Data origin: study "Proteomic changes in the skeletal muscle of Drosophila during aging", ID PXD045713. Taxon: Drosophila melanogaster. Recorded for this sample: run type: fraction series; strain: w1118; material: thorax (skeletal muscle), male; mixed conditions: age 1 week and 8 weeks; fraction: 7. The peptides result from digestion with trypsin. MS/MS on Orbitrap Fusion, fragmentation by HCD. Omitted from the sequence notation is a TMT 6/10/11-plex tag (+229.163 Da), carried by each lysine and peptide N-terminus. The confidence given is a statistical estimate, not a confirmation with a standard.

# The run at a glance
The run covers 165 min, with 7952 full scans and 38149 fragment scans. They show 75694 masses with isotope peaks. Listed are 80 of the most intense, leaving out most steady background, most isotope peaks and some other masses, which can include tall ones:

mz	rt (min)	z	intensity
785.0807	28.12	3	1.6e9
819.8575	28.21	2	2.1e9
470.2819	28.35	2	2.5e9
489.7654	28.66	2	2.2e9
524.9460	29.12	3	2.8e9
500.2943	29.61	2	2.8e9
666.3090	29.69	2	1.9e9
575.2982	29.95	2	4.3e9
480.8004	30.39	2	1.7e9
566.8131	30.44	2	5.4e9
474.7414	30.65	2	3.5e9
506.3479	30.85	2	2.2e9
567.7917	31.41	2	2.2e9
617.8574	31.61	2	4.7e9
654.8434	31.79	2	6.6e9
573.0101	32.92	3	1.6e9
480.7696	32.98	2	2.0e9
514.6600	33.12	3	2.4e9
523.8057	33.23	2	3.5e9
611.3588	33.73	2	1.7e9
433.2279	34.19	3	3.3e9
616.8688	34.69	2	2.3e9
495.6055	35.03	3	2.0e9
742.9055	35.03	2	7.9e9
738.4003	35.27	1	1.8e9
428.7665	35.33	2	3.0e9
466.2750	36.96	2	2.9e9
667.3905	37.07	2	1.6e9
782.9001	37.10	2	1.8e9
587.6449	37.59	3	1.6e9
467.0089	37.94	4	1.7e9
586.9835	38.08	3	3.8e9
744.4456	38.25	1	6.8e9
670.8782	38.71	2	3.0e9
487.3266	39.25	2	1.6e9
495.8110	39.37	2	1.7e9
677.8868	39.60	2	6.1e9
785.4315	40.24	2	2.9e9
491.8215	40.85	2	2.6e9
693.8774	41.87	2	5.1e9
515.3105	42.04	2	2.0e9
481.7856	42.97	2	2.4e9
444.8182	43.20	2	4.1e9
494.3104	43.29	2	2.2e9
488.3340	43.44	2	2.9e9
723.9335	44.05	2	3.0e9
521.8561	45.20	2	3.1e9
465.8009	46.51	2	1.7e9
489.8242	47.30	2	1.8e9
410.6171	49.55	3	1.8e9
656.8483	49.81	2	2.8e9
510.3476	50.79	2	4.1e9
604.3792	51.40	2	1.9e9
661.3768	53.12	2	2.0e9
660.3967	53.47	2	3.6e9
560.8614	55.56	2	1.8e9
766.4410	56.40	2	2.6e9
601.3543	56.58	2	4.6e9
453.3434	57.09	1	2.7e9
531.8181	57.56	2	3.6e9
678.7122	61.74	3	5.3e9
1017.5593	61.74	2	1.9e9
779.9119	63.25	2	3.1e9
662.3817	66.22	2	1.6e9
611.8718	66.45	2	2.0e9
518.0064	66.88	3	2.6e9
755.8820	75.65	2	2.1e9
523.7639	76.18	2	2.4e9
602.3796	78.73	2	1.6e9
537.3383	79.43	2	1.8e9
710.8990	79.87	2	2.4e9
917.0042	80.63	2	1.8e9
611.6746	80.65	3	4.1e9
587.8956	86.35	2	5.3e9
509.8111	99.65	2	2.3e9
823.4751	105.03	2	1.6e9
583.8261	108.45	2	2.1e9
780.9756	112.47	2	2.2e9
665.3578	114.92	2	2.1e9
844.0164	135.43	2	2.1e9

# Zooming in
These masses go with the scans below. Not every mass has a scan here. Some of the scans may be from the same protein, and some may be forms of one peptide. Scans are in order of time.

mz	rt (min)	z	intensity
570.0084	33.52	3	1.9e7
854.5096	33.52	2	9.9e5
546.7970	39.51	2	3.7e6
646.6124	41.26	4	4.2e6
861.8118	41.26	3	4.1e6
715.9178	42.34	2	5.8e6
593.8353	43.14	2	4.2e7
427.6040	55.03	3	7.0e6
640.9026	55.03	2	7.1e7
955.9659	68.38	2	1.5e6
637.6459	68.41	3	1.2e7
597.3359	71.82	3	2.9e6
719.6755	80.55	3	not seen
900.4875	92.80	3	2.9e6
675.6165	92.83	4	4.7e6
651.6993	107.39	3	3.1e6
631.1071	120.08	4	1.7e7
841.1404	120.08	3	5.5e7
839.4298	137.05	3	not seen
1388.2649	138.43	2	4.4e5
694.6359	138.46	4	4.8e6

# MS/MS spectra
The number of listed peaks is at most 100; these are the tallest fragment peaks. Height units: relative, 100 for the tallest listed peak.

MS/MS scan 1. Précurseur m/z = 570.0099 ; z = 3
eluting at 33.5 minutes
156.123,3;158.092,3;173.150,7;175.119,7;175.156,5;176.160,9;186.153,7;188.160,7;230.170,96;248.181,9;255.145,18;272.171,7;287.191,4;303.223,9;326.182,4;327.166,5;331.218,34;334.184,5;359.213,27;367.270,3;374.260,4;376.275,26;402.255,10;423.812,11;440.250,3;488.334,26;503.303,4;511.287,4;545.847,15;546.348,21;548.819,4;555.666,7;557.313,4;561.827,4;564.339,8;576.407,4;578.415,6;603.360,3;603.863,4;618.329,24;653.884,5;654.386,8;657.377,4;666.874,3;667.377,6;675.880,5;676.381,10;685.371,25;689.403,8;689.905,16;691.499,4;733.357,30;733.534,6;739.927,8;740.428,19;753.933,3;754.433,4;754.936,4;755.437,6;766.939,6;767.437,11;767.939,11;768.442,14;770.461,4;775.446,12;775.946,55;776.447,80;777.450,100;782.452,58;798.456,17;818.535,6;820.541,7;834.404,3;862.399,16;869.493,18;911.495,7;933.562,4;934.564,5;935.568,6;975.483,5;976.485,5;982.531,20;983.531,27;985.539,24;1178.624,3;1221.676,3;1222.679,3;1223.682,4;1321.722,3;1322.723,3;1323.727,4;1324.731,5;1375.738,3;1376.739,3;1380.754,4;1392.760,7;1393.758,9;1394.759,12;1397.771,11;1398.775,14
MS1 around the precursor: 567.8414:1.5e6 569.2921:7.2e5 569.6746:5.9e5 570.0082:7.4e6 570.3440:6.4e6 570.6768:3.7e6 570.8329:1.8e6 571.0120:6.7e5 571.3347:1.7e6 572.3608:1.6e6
Identified fragments: 376.275 is y1 +K; 733.534 is y2 +K; 367.270 is y2^2+; 423.812 is y3^2+ +I; 488.334 is y4^2+ +E; 545.847 is y5^2+ +D; 603.360 is y6^2+ +D; 653.884 is y7^2+ +T; 689.403 is y8^2+ +A; 331.218 is b1 +T; 402.255 is b2 +A; 503.303 is b3 +T; 618.329 is b4 +D; 733.357 is b5 +D; 862.399 is b6 +E; 975.483 is b7 +I; 666.874 is b8^2+ +K; 303.223 is a1; 374.260 is a2; 834.404 is a6; 230.170 is tag ion; 603.863 is y6^2+ iso1; 976.485 is b7 iso1
Interpretation: TATDDEIKK
ID confidence: secure
Alternatives: nothing close
Source protein: FI02090p (Dmel\CG5001, Q9VPY9)

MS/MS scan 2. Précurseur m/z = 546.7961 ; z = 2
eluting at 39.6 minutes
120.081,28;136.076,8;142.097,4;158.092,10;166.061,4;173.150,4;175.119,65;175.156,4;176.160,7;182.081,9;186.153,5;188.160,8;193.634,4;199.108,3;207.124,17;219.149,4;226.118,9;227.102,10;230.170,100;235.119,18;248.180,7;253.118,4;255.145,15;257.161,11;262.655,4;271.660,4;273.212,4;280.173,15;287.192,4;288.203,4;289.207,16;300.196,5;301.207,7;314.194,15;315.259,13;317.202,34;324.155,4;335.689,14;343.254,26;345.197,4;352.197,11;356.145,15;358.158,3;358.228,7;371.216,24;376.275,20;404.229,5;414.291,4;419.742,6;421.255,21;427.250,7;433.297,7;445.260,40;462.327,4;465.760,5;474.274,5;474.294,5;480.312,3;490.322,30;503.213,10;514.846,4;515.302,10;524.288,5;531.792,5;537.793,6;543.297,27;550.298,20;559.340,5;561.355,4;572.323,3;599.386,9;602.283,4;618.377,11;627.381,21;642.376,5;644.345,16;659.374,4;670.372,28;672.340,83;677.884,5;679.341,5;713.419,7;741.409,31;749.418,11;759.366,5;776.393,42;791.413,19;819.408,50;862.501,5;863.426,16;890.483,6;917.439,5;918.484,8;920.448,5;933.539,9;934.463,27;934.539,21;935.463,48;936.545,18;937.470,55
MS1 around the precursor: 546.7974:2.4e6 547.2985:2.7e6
Identified fragments: 175.119 is y1 +R; 421.255 is y3 +FV; 550.298 is y4 +E; 679.341 is y5 +E; 776.393 is y6 +P; 317.202 is b1 +S; 543.297 is b3 +PE; 672.340 is b4 +E; 819.408 is b5 +F; 918.484 is b6 +V; 158.092 is y1-NH3; 257.161 is y2-NH3; 404.229 is y3-NH3; 759.366 is y6-NH3; 289.207 is a1; 515.302 is a3; 644.345 is a4; 791.413 is a5; 890.483 is a6; 537.793 is precursor-H2O^2+; 356.145 is int. PEE; 503.213 is int. PEEF; 602.283 is int. PEEFV; 120.081 is imm F; 230.170 is tag ion
Interpretation: SPEEFVR
ID confidence: secure
Alternatives: nothing close
Source protein: Neurobeachin (rg, Q9W4E2)

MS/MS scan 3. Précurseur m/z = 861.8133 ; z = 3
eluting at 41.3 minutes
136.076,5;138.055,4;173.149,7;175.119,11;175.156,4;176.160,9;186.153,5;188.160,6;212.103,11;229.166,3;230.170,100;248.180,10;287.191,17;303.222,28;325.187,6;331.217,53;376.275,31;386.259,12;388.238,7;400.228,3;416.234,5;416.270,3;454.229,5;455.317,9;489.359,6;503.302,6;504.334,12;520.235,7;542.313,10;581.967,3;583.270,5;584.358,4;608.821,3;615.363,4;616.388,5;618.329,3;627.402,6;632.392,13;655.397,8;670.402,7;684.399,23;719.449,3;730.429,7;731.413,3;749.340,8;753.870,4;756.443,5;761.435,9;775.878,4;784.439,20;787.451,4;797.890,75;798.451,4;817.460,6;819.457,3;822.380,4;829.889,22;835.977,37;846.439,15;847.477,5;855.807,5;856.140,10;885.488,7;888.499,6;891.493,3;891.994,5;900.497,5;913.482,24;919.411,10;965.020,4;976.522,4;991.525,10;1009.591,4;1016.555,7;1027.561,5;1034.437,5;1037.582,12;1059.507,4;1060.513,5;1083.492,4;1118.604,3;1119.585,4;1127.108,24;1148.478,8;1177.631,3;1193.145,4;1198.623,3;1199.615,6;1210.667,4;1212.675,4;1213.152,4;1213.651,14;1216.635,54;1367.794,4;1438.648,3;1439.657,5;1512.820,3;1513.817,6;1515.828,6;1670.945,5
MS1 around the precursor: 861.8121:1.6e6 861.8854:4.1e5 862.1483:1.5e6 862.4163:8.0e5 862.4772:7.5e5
Identified fragments: 376.275 is y1 +K; 504.334 is y2 +Q; 632.392 is y3 +Q; 761.435 is y4 +E; 991.525 is y6 +ET; 1119.585 is y7 +Q; 1216.635 is y8 +P; 608.821 is y8^2+; 787.451 is y9^2+ +K; 1670.945 is y10 +P; 835.977 is y10^2+; 900.497 is y11^2+ +E; 965.020 is y12^2+ +E; 1127.108 is y15^2+ +PNL; 331.217 is b1 +T; 542.313 is b3 +PN; 655.397 is b4 +L; 784.439 is b5 +E; 913.482 is b6 +E; 1367.794 is b8 +PK; 684.399 is b8^2+; 976.522 is b13^2+; 615.363 is y3-NH3; 1198.623 is y8-H2O; 1199.615 is y8-NH3; 891.493 is y11-H2O^2+; 1118.604 is y15-NH3^2+; 303.222 is a1; 627.402 is a4; 756.443 is a5; 885.488 is a6; 855.807 is precursor-H2O^3+; 856.140 is precursor-NH3^3+; 212.103 is int. PN; 325.187 is int. PNL; 454.229 is int. PNLE; 455.317 is int. PK; 583.270 is int. PNLEE; 584.358 is int. EPK; 230.170 is tag ion; 891.994 is y11-H2O^2+ iso1
Interpretation: TPNLEEPKPQETEQQK
ID confidence: secure
Alternatives: nothing close
Source protein: Neurobeachin (rg, Q9W4E2)

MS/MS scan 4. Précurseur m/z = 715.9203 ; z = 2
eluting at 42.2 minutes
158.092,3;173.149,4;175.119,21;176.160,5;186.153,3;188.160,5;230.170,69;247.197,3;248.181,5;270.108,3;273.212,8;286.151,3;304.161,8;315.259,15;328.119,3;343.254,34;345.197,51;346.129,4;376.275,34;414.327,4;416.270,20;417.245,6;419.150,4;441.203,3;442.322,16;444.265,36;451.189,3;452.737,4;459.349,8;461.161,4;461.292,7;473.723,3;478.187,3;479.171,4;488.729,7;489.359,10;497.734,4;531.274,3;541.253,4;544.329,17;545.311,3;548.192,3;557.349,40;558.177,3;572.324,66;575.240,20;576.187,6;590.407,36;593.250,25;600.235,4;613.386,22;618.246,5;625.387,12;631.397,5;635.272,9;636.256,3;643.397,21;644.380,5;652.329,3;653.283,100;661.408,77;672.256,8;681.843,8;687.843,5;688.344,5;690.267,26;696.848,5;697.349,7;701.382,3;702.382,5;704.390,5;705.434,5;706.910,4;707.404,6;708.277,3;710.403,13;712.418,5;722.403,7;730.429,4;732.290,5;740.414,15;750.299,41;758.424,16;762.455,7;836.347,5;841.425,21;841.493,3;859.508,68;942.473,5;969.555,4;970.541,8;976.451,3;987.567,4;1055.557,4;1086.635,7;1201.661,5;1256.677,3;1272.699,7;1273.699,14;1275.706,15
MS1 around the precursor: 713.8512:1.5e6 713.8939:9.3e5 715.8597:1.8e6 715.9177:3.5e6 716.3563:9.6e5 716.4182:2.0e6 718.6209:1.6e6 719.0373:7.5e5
Identified fragments: 376.275 is y1 +K; 489.359 is y2 +L; 590.407 is y3 +T; 705.434 is y4 +D; 762.455 is y5 +G; 859.508 is y6 +P; 987.567 is y7 +Q; 1086.635 is y8 +V; 345.197 is b1 +D; 444.265 is b2 +V; 572.324 is b3 +Q; 841.425 is b6 +PGD; 942.473 is b7 +T; 1055.557 is b8 +L; 841.493 is y6-H2O; 969.555 is y7-H2O; 970.541 is y7-NH3; 416.270 is a2; 544.329 is a3; 706.910 is precursor-H2O^2+; 707.404 is precursor-NH3^2+; 270.108 is int. PGD; 230.170 is tag ion
Interpretation: DVQPGDTLK
ID confidence: probable
Alternatives: nothing close
Source protein: Putative pheromone response factor (CheB42a, Q8T0X9)

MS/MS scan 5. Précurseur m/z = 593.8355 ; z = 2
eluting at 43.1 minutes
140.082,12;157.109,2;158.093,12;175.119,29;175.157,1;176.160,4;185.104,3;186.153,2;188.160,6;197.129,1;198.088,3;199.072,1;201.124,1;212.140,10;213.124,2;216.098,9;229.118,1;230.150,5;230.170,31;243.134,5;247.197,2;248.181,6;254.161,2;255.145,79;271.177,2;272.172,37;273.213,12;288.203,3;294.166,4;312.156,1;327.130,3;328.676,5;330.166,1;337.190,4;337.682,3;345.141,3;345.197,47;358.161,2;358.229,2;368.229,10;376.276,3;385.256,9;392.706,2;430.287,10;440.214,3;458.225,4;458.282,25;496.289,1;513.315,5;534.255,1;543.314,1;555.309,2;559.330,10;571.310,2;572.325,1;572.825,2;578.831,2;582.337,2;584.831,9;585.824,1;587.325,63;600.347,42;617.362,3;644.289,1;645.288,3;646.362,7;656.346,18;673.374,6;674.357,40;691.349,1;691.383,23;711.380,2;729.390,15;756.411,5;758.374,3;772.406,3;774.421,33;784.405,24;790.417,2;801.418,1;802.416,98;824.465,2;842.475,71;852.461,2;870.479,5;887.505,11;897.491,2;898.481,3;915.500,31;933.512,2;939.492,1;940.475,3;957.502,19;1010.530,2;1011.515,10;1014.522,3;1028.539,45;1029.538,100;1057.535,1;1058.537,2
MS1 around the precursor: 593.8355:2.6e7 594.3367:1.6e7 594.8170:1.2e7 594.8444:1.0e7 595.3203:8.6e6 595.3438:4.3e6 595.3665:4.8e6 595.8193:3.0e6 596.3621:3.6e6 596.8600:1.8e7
Identified fragments: 175.119 is y1 +R; 272.172 is y2 +P; 385.256 is y3 +L; 513.315 is y4 +Q; 600.347 is y5 +S; 729.390 is y6 +E; 842.475 is y7 +L; 345.197 is b1 +D; 458.282 is b2 +L; 587.325 is b3 +E; 674.357 is b4 +S; 802.416 is b5 +Q; 915.500 is b6 +L; 157.109 is y1-H2O; 158.093 is y1-NH3; 254.161 is y2-H2O; 255.145 is y2-NH3; 368.229 is y3-NH3; 496.289 is y4-NH3; 582.337 is y5-H2O; 711.380 is y6-H2O; 824.465 is y7-H2O; 656.346 is b4-H2O; 784.405 is b5-H2O; 897.491 is b6-H2O; 898.481 is b6-NH3; 430.287 is a2; 559.330 is a3; 646.362 is a4; 774.421 is a5; 887.505 is a6; 584.831 is precursor-H2O^2+; 198.088 is int. SQ-H2O; 216.098 is int. SQ; 243.134 is int. LE; 312.156 is int. LES-H2O; 327.130 is int. ESQ-H2O; 330.166 is int. LES; 345.141 is int. ESQ; 458.225 is int. LESQ; 230.170 is tag ion
Interpretation: DLESQLPR
ID confidence: secure
Alternatives: nothing close
Source protein: RE06041p (A9UNH6)

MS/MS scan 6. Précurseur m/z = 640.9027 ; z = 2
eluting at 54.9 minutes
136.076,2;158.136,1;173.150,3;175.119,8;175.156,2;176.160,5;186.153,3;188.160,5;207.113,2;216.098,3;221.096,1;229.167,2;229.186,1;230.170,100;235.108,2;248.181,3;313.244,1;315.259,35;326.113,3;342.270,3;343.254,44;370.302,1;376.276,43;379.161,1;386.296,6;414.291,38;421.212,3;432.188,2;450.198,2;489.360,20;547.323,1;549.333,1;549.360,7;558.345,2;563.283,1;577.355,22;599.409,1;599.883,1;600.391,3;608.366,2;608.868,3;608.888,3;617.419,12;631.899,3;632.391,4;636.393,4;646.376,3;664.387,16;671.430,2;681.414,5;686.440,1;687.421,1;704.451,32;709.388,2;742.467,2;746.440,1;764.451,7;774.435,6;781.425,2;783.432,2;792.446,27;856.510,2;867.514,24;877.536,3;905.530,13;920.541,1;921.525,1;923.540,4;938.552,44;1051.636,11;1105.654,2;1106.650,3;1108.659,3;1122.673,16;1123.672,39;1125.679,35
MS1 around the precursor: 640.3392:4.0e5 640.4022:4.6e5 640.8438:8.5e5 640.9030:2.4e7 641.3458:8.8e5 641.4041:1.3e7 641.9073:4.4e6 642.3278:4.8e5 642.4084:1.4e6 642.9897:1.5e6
Identified fragments: 376.276 is y1 +K; 489.360 is y2 +I; 617.419 is y3 +Q; 704.451 is y4 +S; 867.514 is y5 +Y; 938.552 is y6 +A; 343.254 is b1 +I; 414.291 is b2 +A; 577.355 is b3 +Y; 664.387 is b4 +S; 792.446 is b5 +Q; 905.530 is b6 +I; 599.409 is y3-H2O; 600.391 is y3-NH3; 686.440 is y4-H2O; 687.421 is y4-NH3; 920.541 is y6-H2O; 921.525 is y6-NH3; 646.376 is b4-H2O; 774.435 is b5-H2O; 315.259 is a1; 386.296 is a2; 549.360 is a3; 636.393 is a4; 764.451 is a5; 877.536 is a6; 631.899 is precursor-H2O^2+; 632.391 is precursor-NH3^2+; 207.113 is int. AY-CO; 216.098 is int. SQ; 235.108 is int. AY; 379.161 is int. YSQ; 450.198 is int. AYSQ; 136.076 is imm Y; 230.170 is tag ion
Interpretation: IAYSQIK
ID confidence: secure
Alternatives: nothing close
Source protein: EG:100G10.7 protein (Spg7, O76867)

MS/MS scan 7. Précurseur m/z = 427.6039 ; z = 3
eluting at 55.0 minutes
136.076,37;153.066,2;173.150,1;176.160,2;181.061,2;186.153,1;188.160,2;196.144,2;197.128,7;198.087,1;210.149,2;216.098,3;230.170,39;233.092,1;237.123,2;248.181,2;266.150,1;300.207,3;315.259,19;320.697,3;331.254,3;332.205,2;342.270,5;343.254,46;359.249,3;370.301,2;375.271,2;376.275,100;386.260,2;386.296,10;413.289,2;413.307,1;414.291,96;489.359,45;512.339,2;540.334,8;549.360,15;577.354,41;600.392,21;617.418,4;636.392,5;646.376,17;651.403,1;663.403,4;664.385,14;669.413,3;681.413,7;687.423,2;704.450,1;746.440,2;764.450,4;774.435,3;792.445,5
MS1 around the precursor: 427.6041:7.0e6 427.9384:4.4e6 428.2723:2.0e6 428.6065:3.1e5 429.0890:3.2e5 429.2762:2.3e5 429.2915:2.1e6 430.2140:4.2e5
The same neutral mass as scan 6, at another charge and at about the same time. Shared peaks include that scan's b2, b3, b4, b5, y1, y2, y3 and y4.
Identified fragments: 376.275 is y1 +K; 489.359 is y2 +I; 617.418 is y3 +Q; 704.450 is y4 +S; 343.254 is b1 +I; 414.291 is b2 +A; 577.354 is b3 +Y; 664.385 is b4 +S; 792.445 is b5 +Q; 359.249 is y1-NH3; 600.392 is y3-NH3; 687.423 is y4-NH3; 646.376 is b4-H2O; 774.435 is b5-H2O; 315.259 is a1; 386.296 is a2; 549.360 is a3; 636.392 is a4; 764.450 is a5; 198.087 is int. SQ-H2O; 216.098 is int. SQ; 136.076 is imm Y; 230.170 is tag ion
Interpretation: IAYSQIK
ID confidence: secure
Alternatives: nothing close
Source protein: EG:100G10.7 protein (Spg7, O76867)

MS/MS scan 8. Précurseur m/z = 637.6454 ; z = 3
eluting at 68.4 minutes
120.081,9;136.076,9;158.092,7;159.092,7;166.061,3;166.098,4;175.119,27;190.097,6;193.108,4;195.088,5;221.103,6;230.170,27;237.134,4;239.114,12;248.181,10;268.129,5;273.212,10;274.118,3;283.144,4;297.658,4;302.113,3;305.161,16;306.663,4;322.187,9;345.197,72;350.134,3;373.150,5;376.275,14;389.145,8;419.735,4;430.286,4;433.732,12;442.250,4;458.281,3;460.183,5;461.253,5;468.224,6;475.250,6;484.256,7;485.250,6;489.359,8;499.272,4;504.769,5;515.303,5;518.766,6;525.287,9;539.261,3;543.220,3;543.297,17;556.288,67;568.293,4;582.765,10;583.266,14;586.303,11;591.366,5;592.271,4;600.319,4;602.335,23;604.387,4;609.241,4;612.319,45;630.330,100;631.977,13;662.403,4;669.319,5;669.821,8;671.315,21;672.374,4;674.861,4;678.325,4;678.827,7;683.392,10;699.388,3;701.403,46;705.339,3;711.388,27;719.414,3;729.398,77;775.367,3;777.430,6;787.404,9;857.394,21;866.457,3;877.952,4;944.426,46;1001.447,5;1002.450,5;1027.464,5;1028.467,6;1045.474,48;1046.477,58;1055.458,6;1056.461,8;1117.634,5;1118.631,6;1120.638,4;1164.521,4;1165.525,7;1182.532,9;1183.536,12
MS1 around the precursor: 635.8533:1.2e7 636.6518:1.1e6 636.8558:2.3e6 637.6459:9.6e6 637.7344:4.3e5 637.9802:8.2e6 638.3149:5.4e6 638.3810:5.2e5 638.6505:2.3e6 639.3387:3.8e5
Identified fragments: 175.119 is y1 +R; 322.187 is y2 +F; 485.250 is y3 +Y; 556.288 is y4 +A; 671.315 is y5 +D; 857.394 is y6 +W; 944.426 is y7 +S; 1045.474 is y8 +T; 1182.532 is y9 +H; 345.197 is b1 +D; 442.250 is b2 +P; 543.297 is b3 +T; 630.330 is b4 +S; 729.398 is b5 +V; 866.457 is b6 +H; 433.732 is b6^2+; 484.256 is b7^2+ +T; 678.325 is b10^2+ +SWD; 158.092 is y1-NH3; 305.161 is y2-NH3; 468.224 is y3-NH3; 539.261 is y4-NH3; 1027.464 is y8-H2O; 1164.521 is y9-H2O; 582.765 is y9-H2O^2+; 525.287 is b3-H2O; 612.319 is b4-H2O; 711.388 is b5-H2O; 475.250 is b7-H2O^2+; 518.766 is b8-H2O^2+; 669.319 is b10-H2O^2+; 515.303 is a3; 602.335 is a4; 701.403 is a5; 631.977 is precursor-NH3^3+; 221.103 is int. HT-H2O; 237.134 is int. VH; 239.114 is int. HT; 274.118 is int. SW; 302.113 is int. WD; 350.134 is int. DAY; 373.150 is int. WDA; 389.145 is int. SWD; 460.183 is int. SWDA; 120.081 is imm F; 136.076 is imm Y; 159.092 is imm W; 230.170 is tag ion; 583.266 is y9-H2O^2+ iso1; 1028.467 is y8-H2O iso1; 1046.477 is y8 iso1; 1183.536 is y9 iso1
Interpretation: DPTSVHTSWDAYFR
ID confidence: secure
Alternatives: nothing close
Source protein: 2-oxoglutarate dehydrogenase, mitochondrial (Ogdh1, A8JNU6)

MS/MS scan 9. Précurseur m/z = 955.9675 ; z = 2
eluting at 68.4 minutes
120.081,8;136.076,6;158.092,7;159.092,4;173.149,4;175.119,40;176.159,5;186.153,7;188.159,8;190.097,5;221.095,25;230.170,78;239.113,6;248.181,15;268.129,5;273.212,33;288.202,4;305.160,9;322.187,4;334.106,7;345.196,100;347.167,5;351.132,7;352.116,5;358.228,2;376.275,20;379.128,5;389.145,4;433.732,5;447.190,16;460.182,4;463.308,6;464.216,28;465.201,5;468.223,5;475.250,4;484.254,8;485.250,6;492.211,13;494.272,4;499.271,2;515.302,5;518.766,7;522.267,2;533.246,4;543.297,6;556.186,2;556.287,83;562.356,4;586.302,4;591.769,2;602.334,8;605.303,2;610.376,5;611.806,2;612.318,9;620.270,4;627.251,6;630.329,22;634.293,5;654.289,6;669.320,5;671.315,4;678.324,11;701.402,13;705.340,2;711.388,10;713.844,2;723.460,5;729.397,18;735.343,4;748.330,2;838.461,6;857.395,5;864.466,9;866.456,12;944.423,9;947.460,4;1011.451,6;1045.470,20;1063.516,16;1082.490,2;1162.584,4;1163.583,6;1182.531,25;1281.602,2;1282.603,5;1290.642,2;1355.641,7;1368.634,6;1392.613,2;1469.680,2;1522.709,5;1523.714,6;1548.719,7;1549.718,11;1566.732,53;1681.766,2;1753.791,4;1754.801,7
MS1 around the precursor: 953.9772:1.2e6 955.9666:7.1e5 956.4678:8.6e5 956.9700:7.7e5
The same neutral mass as scan 8, in a different charge state and at about the same time. Shared peaks include that scan's y2, y3, y4, y5, y6, y7, y8 and y9.
Identified fragments: 175.119 is y1 +R; 322.187 is y2 +F; 485.250 is y3 +Y; 556.287 is y4 +A; 671.315 is y5 +D; 857.395 is y6 +W; 944.423 is y7 +S; 1045.470 is y8 +T; 1182.531 is y9 +H; 591.769 is y9^2+; 1281.602 is y10 +V; 1368.634 is y11 +S; 1469.680 is y12 +T; 735.343 is y12^2+; 1566.732 is y13 +P; 345.196 is b1 +D; 543.297 is b3 +PT; 630.329 is b4 +S; 729.397 is b5 +V; 866.456 is b6 +H; 484.254 is b7^2+ +T; 1355.641 is b10 +SWD; 678.324 is b10^2+; 713.844 is b11^2+ +A; 158.092 is y1-NH3; 305.160 is y2-NH3; 468.223 is y3-NH3; 654.289 is y5-NH3; 1548.719 is y13-H2O; 1549.718 is y13-NH3; 612.318 is b4-H2O; 711.388 is b5-H2O; 475.250 is b7-H2O^2+; 518.766 is b8-H2O^2+; 611.806 is b9-H2O^2+; 669.320 is b10-H2O^2+; 515.302 is a3; 602.334 is a4; 701.402 is a5; 838.461 is a6; 947.460 is precursor-NH3^2+; 239.113 is int. HT; 389.145 is int. SWD; 460.182 is int. SWDA; 522.267 is int. PTSVH; 120.081 is imm F; 136.076 is imm Y; 159.092 is imm W; 230.170 is tag ion
Interpretation: DPTSVHTSWDAYFR
ID confidence: secure
Alternatives: nothing close
Source protein: 2-oxoglutarate dehydrogenase, mitochondrial (Ogdh1, A8JNU6)

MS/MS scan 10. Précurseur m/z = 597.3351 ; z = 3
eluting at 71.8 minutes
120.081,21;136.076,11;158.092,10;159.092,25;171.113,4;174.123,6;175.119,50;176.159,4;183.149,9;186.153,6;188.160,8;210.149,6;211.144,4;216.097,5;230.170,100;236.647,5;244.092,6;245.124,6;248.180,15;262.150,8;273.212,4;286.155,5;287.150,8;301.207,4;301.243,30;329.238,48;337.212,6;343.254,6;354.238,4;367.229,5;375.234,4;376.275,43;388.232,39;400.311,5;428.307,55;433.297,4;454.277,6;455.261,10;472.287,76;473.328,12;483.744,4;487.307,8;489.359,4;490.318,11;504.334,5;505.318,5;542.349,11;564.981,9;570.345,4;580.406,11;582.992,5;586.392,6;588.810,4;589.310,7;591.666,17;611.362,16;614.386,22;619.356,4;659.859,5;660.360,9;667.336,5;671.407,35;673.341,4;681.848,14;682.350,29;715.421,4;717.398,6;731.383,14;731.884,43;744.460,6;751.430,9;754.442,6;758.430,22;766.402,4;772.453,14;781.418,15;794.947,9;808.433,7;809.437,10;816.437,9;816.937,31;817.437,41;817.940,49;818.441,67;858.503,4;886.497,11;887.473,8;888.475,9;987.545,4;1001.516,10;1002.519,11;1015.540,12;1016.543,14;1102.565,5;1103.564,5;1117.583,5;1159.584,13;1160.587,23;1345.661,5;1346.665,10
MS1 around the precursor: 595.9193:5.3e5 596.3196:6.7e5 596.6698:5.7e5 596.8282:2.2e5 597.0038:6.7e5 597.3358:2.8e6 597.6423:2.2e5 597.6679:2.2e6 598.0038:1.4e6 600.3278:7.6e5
Identified fragments: 175.119 is y1 +R; 262.150 is y2 +S; 375.234 is y3 +I; 472.287 is y4 +P; 236.647 is y4^2+; 388.232 is y6^2+ +FR; 588.810 is y10^2+; 681.848 is y11^2+ +W; 731.383 is y12^2+ +V; 329.238 is b1 +V; 428.307 is b2 +V; 614.386 is b3 +W; 671.407 is b4 +G; 772.453 is b5 +T; 886.497 is b6 +N; 1015.540 is b7 +E; 659.859 is b9^2+ +FR; 158.092 is y1-NH3; 245.124 is y2-NH3; 454.277 is y4-H2O; 455.261 is y4-NH3; 611.362 is y5-NH3; 758.430 is y6-NH3; 887.473 is y7-NH3; 1001.516 is y8-NH3; 1102.565 is y9-NH3; 1159.584 is y10-NH3; 1345.661 is y11-NH3; 673.341 is y11-NH3^2+; 754.442 is b5-H2O; 301.243 is a1; 400.311 is a2; 586.392 is a3; 744.460 is a5; 858.503 is a6; 987.545 is a7; 183.149 is int. PI-CO; 211.144 is int. PI; 216.097 is int. TN; 244.092 is int. NE; 286.155 is int. VW; 120.081 is imm F; 159.092 is imm W; 230.170 is tag ion; 888.475 is y7-NH3 iso1; 1002.519 is y8-NH3 iso1; 1016.543 is b7 iso1; 1103.564 is y9-NH3 iso1
Interpretation: VVWGTNEFRPISR
ID confidence: secure
Alternatives: nothing close
Source protein: alpha-1,2-Mannosidase (alpha-Man-Ic, Q8IMK0)

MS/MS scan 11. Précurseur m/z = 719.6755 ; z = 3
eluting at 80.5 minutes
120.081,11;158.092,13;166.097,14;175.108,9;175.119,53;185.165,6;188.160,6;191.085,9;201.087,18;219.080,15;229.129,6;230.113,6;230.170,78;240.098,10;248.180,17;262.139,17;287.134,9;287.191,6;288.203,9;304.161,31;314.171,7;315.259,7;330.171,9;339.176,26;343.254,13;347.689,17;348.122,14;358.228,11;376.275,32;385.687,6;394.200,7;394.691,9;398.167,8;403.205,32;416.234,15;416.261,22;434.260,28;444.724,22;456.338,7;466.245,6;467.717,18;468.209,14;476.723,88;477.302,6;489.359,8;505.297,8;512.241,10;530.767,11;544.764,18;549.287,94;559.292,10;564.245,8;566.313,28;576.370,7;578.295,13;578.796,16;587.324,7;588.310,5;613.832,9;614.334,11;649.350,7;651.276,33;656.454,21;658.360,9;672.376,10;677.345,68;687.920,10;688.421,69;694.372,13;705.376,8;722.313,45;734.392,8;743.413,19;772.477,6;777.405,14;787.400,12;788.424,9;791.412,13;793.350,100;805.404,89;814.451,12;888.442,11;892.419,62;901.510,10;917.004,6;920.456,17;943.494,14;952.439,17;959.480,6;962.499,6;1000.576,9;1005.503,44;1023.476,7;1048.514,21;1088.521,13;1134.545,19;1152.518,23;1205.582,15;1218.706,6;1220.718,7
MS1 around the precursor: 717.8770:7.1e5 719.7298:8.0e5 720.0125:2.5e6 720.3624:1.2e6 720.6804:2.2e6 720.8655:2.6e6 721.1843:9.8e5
Identified fragments: 175.119 is y1 +R; 304.161 is y2 +E; 564.245 is y4 +ME; 651.276 is y5 +S; 722.313 is y6 +A; 793.350 is y7 +A; 892.419 is y8 +V; 1005.503 is y9 +L; 1134.545 is y10 +E; 1205.582 is y11 +A; 287.191 is b1 +G; 434.260 is b2 +F; 549.287 is b3 +D; 677.345 is b4 +Q; 805.404 is b5 +Q; 952.439 is b6 +M(+15.99); 1023.476 is b7 +A; 1152.518 is b8 +E; 158.092 is y1-NH3; 287.134 is y2-NH3; 787.400 is b5-H2O; 888.442 is b6-CH4SO; 959.480 is b7-CH4SO; 1088.521 is b8-CH4SO; 649.350 is a4; 777.405 is a5; 191.085 is int. M(+15.99)A-CO; 201.087 is int. AE; 219.080 is int. M(+15.99)A; 230.113 is int. AAS; 314.171 is int. AEL; 348.122 is int. M(+15.99)AE; 120.081 is imm F; 230.170 is tag ion
Interpretation: GFDQQM(+15.99)AELVAASMEER
ID confidence: secure
Alternatives: nothing close
Source protein: Thioredoxin reductase 1, mitochondrial (Trxr1, P91938)

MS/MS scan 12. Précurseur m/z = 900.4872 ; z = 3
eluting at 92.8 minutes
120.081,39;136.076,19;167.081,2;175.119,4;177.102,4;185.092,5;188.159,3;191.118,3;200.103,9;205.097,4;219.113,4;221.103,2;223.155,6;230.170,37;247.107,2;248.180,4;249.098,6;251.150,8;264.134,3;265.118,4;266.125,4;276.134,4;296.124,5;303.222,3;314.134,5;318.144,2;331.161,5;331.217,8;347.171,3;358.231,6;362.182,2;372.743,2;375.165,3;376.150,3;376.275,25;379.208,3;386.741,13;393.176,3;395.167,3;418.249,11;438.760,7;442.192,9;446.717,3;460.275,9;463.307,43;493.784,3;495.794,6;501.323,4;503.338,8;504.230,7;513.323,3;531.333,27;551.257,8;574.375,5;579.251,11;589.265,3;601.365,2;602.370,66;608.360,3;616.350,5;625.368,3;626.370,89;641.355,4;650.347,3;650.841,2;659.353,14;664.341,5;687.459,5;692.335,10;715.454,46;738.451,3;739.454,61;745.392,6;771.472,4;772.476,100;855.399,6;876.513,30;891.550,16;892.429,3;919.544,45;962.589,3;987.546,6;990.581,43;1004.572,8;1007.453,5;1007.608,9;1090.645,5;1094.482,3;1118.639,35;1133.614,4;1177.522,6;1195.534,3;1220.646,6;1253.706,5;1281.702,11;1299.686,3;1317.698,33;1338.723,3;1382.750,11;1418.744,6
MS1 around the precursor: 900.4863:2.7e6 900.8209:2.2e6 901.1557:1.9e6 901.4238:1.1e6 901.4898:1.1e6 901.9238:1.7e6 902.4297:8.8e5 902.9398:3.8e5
Identified fragments: 376.275 is y1 +K; 463.307 is y2 +S; 626.370 is y3 +Y; 739.454 is y4 +L; 876.513 is y5 +H; 438.760 is y5^2+; 1004.572 is y6 +Q; 1133.614 is y7 +E; 1220.646 is y8 +S; 1317.698 is y9 +P; 659.353 is y9^2+; 1418.744 is y10 +T; 331.217 is b1 +T; 418.249 is b2 +S; 531.333 is b3 +L; 602.370 is b4 +A; 715.454 is b5 +L; 772.476 is b6 +G; 919.544 is b7 +F; 990.581 is b8 +A; 1118.639 is b9 +Q; 1281.702 is b10 +Y; 1382.750 is b11 +T; 223.155 is y2-H2O^2+; 608.360 is y3-H2O; 987.546 is y6-NH3; 493.784 is y6-H2O^2+; 1299.686 is y9-H2O; 650.347 is y9-H2O^2+; 650.841 is y9-NH3^2+; 513.323 is b3-H2O; 303.222 is a1; 503.338 is a3; 574.375 is a4; 687.459 is a5; 891.550 is a7; 962.589 is a8; 1090.645 is a9; 1253.706 is a10; 167.081 is int. PS-H2O; 177.102 is int. GF-CO; 185.092 is int. PS; 191.118 is int. FA-CO; 200.103 is int. AQ; 205.097 is int. GF; 219.113 is int. FA; 247.107 is int. YT-H2O; 251.150 is int. HL; 265.118 is int. YT; 266.125 is int. QH; 276.134 is int. GFA; 296.124 is int. PSE-H2O; 314.134 is int. PSE; 347.171 is int. FAQ; 375.165 is int. QYT-H2O; 379.208 is int. QHL; 393.176 is int. QYT; 395.167 is int. EQH; 442.192 is int. PSEQ; 579.251 is int. PSEQH; 692.335 is int. PSEQHL; 120.081 is imm F; 136.076 is imm Y; 230.170 is tag ion
Interpretation: TSLALGFAQYTPSEQHLYSK
ID confidence: secure
Alternatives: nothing close
Source protein: EG:100G10.7 protein (Spg7, O76867)

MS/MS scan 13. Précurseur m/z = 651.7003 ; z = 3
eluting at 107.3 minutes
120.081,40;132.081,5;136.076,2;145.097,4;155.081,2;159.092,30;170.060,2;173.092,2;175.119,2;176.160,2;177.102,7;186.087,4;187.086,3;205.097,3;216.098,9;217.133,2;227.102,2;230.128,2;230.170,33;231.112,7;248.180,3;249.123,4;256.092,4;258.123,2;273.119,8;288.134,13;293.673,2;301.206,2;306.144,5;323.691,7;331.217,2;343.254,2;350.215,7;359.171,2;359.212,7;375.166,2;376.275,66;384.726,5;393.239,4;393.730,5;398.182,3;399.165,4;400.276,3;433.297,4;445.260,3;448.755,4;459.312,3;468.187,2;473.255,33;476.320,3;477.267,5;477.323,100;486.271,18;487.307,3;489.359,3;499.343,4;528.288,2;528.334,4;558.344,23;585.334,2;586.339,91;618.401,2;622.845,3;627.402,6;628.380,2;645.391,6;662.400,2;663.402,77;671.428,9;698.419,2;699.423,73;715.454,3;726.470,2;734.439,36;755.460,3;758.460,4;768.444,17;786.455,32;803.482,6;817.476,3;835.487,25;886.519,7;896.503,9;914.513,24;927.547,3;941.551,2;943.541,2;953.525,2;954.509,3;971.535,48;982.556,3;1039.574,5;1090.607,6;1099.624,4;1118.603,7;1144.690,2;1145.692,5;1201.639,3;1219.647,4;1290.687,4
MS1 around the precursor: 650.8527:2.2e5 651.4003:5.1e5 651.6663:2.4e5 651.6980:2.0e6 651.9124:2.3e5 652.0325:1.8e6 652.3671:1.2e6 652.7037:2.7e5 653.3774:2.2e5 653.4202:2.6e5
Identified fragments: 376.275 is y1 +K; 477.323 is y2 +T; 663.402 is y3 +W; 734.439 is y4 +A; 835.487 is y5 +T; 982.556 is y6 +F; 1039.574 is y7 +G; 359.212 is b1 +E; 473.255 is b2 +N; 586.339 is b3 +L; 699.423 is b4 +L; 786.455 is b5 +S; 914.513 is b6 +Q; 971.535 is b7 +G; 1118.603 is b8 +F; 1219.647 is b9 +T; 1290.687 is b10 +A; 459.312 is y2-H2O; 645.391 is y3-H2O; 323.691 is y3-NH3^2+; 817.476 is y5-H2O; 768.444 is b5-H2O; 896.503 is b6-H2O; 953.525 is b7-H2O; 954.509 is b7-NH3; 1201.639 is b9-H2O; 331.217 is a1; 445.260 is a2; 558.344 is a3; 671.428 is a4; 758.460 is a5; 886.519 is a6; 943.541 is a7; 1090.607 is a8; 145.097 is int. TA-CO; 155.081 is int. TA-H2O; 173.092 is int. TA; 177.102 is int. GF-CO; 186.087 is int. QG; 205.097 is int. GF; 216.098 is int. SQ; 230.128 is int. AW-CO; 231.112 is int. FT-H2O; 249.123 is int. FT; 258.123 is int. AW; 273.119 is int. SQG; 288.134 is int. WT; 306.144 is int. GFT; 359.171 is int. TAW; 120.081 is imm F; 159.092 is imm W; 230.170 is tag ion
Interpretation: ENLLSQGFTAWTK
ID confidence: secure
Alternatives: nothing close
Source protein: Chromatin-remodeling complex ATPase chain Iswi (Iswi, Q24368)

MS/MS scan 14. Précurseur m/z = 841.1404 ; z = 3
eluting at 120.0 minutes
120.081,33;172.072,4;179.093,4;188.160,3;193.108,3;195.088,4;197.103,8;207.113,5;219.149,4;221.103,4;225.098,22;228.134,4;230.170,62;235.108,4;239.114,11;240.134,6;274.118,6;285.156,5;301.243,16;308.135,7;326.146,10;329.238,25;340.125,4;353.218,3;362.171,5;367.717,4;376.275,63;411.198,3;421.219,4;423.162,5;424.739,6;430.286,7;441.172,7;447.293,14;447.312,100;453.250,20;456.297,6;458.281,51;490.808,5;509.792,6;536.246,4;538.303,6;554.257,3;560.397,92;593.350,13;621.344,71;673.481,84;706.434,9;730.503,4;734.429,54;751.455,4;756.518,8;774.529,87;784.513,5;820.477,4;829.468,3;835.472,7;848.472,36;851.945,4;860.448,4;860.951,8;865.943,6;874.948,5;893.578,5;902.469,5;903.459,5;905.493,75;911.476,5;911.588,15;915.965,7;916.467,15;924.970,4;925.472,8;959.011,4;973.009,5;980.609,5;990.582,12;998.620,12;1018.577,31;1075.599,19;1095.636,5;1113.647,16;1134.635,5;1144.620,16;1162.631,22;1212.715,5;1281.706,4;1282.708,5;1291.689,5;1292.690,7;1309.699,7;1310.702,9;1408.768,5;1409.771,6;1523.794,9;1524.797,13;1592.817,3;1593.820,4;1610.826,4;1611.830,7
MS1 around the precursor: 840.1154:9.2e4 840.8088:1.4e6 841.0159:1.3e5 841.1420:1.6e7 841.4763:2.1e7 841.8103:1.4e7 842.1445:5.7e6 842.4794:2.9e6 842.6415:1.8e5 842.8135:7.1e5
Identified fragments: 376.275 is y1 +K; 447.312 is y2 +A; 560.397 is y3 +L; 673.481 is y4 +L; 774.529 is y5 +T; 911.588 is y6 +H; 456.297 is y6^2+; 998.620 is y7 +S; 1113.647 is y8 +D; 1212.715 is y9 +V; 329.238 is b1 +V; 458.281 is b2 +E; 621.344 is b3 +Y; 734.429 is b4 +I; 848.472 is b5 +N; 905.493 is b6 +G; 1018.577 is b7 +L; 1075.599 is b8 +G; 1162.631 is b9 +S; 1309.699 is b10 +F; 1408.768 is b11 +V; 1523.794 is b12 +D; 1610.826 is b13 +S; 924.970 is b15^2+ +HT; 756.518 is y5-H2O; 893.578 is y6-H2O; 447.293 is y6-H2O^2+; 980.609 is y7-H2O; 490.808 is y7-H2O^2+; 1095.636 is y8-H2O; 1144.620 is b9-H2O; 1291.689 is b10-H2O; 1592.817 is b13-H2O; 915.965 is b15-H2O^2+; 301.243 is a1; 430.286 is a2; 593.350 is a3; 706.434 is a4; 820.477 is a5; 990.582 is a7; 1134.635 is a9; 1281.706 is a10; 835.472 is precursor-NH3^3+; 172.072 is int. NG; 197.103 is int. SH-CO; 207.113 is int. SF-CO; 221.103 is int. HT-H2O; 225.098 is int. SH; 228.134 is int. IN; 235.108 is int. SF; 239.114 is int. HT; 285.156 is int. ING; 308.135 is int. SHT-H2O; 326.146 is int. SHT; 340.125 is int. DSH; 362.171 is int. FVD; 441.172 is int. DSHT; 120.081 is imm F; 230.170 is tag ion; 925.472 is b15^2+ iso1; 1282.708 is a10 iso1; 1292.690 is b10-H2O iso1; 1310.702 is b10 iso1; 1409.771 is b11 iso1; 1524.797 is b12 iso1; 1593.820 is b13-H2O iso1; 1611.830 is b13 iso1
Interpretation: VEYINGLGSFVDSHTLLAK
ID confidence: secure
Alternatives: nothing close
Source protein: Thioredoxin reductase 1, mitochondrial (Trxr1, P91938)

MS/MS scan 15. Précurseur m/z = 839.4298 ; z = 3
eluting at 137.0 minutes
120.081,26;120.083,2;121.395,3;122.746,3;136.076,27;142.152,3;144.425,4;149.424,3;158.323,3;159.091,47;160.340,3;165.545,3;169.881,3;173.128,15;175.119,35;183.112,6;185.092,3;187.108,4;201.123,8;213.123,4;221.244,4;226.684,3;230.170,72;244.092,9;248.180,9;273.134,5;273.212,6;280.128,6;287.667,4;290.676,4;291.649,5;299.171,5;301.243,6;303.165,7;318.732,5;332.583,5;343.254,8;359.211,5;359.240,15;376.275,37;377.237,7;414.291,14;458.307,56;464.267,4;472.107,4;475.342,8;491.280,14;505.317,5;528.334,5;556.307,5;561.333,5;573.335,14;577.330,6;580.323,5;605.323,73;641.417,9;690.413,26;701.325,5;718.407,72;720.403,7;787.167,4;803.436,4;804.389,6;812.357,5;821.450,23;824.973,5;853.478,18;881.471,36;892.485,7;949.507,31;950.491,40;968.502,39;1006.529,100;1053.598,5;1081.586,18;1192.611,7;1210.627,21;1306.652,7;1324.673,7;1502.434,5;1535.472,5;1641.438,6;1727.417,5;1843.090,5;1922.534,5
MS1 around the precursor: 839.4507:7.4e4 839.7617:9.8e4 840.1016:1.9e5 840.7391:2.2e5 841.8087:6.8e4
Identified fragments: 175.119 is y1 +R; 359.240 is y3 +AL; 458.307 is y4 +V; 573.335 is y5 +D; 720.403 is y6 +F; 821.450 is y7 +T; 892.485 is y8 +A; 949.507 is y9 +G; 1006.529 is y10 +G; 1192.611 is y11 +W; 1306.652 is y12 +N; 377.237 is b1 +F; 491.280 is b2 +N; 605.323 is b3 +N; 718.407 is b4 +L; 881.471 is b5 +Y; 968.502 is b6 +S; 1081.586 is b7 +L; 1210.627 is b8 +E; 1324.673 is b9 +N; 556.307 is y5-NH3; 803.436 is y7-H2O; 950.491 is b6-H2O; 577.330 is a3; 690.413 is a4; 853.478 is a5; 1053.598 is a7; 173.128 is int. SL-CO; 183.112 is int. SL-H2O; 201.123 is int. SL; 244.092 is int. EN; 120.081 is imm F; 136.076 is imm Y; 159.091 is imm W; 230.170 is tag ion
Interpretation: FNNLYSLENWGGATFDVALR
ID confidence: secure
Alternatives: nothing close
Source protein: Pyruvate carboxylase (Pcb, Q0E9E2)

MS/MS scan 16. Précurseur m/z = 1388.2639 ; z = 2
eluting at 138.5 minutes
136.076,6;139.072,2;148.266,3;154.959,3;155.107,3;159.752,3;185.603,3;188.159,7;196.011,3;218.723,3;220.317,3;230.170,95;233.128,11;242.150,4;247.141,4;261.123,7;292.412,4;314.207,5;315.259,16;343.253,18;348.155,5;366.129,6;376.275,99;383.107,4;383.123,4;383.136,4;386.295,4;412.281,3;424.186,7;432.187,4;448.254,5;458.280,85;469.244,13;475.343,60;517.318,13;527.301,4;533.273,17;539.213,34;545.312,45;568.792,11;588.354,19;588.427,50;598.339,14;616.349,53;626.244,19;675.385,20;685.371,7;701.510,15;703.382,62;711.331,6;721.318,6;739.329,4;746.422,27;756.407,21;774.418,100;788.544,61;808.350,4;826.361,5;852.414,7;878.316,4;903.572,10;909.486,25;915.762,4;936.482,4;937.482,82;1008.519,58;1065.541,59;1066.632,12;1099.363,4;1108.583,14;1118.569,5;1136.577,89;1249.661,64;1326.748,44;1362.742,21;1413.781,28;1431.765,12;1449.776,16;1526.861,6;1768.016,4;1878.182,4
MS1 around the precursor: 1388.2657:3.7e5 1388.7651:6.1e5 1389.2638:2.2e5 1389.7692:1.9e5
Identified fragments: 376.275 is y1 +K; 475.343 is y2 +V; 588.427 is y3 +L; 701.510 is y4 +L; 788.544 is y5 +S; 903.572 is y6 +D; 1066.632 is y7 +Y; 1326.748 is y9 +PY; 1413.781 is y10 +S; 1526.861 is y11 +I; 1768.016 is y14 +GAI; 343.253 is b1 +L; 458.280 is b2 +D; 545.312 is b3 +S; 616.349 is b4 +A; 703.382 is b5 +S; 774.418 is b6 +A; 937.482 is b7 +Y; 1008.519 is b8 +A; 1065.541 is b9 +G; 1136.577 is b10 +A; 1249.661 is b11 +I; 1362.742 is b12 +I; 1449.776 is b13 +S; 527.301 is b3-H2O; 598.339 is b4-H2O; 685.371 is b5-H2O; 756.407 is b6-H2O; 1118.569 is b10-H2O; 1431.765 is b13-H2O; 315.259 is a1; 517.318 is a3; 588.354 is a4; 675.385 is a5; 746.422 is a6; 909.486 is a7; 1108.583 is a10; 233.128 is int. PY-CO; 242.150 is int. GAI; 261.123 is int. PY; 314.207 is int. IIS; 348.155 is int. SPY; 366.129 is int. YDS; 424.186 is int. PYY; 539.213 is int. PYYD; 626.244 is int. PYYDS; 739.329 is int. PYYDSL; 136.076 is imm Y; 230.170 is tag ion
Interpretation: LDSASAYAGAIISPYYDSLLVK
ID confidence: secure
Alternatives: nothing close
Source protein: Pyruvate carboxylase (Pcb, Q0E9E2)

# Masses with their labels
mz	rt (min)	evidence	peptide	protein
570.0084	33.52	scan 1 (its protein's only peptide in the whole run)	TATDDEIKK	FI02090p (Q9VPY9) (rests on one peptide)
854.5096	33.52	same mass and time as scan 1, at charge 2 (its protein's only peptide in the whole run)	TATDDEIKK	FI02090p (Q9VPY9) (rests on one peptide)
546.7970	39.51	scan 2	SPEEFVR	rg
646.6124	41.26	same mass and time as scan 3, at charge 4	TPNLEEPKPQETEQQK	rg
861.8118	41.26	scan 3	TPNLEEPKPQETEQQK	rg
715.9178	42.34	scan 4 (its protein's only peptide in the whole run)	DVQPGDTLK	CheB42a (rests on one peptide)
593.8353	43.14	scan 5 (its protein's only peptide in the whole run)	DLESQLPR	RE06041p (A9UNH6) (rests on one peptide)
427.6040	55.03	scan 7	IAYSQIK	Spg7
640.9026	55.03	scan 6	IAYSQIK	Spg7
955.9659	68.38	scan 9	DPTSVHTSWDAYFR	Ogdh1
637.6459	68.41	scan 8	DPTSVHTSWDAYFR	Ogdh1
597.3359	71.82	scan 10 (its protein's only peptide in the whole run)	VVWGTNEFRPISR	alpha-Man-Ic (rests on one peptide)
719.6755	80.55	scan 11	GFDQQM(+15.99)AELVAASMEER	Trxr1
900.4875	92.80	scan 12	TSLALGFAQYTPSEQHLYSK	Spg7
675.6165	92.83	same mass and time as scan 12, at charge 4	TSLALGFAQYTPSEQHLYSK	Spg7
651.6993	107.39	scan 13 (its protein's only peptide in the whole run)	ENLLSQGFTAWTK	Iswi (rests on one peptide)
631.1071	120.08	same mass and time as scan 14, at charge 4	VEYINGLGSFVDSHTLLAK	Trxr1
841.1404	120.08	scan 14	VEYINGLGSFVDSHTLLAK	Trxr1
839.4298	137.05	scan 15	FNNLYSLENWGGATFDVALR	Pcb
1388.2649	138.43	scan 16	LDSASAYAGAIISPYYDSLLVK	Pcb
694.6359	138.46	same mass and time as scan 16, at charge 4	LDSASAYAGAIISPYYDSLLVK	Pcb

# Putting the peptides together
- Scans 2 and 3: 2 peptides of Neurobeachin (rg, Q9W4E2). These scans cover residues 1666-1681 and 2992-2998 of its 3466 residues.
- Scans 6, 7 and 12: 2 peptides of EG:100G10.7 protein (Spg7, O76867). These scans cover residues 634-653 and 691-697 of its 819 residues.
- Scans 11 and 14: 2 peptides of Thioredoxin reductase 1, mitochondrial (Trxr1, P91938). These scans cover residues 228-246 and 329-345 of its 596 residues.
- Scans 15 and 16: 2 peptides of Pyruvate carboxylase (Pcb, Q0E9E2). These scans cover residues 409-430 and 617-636 of its 1197 residues.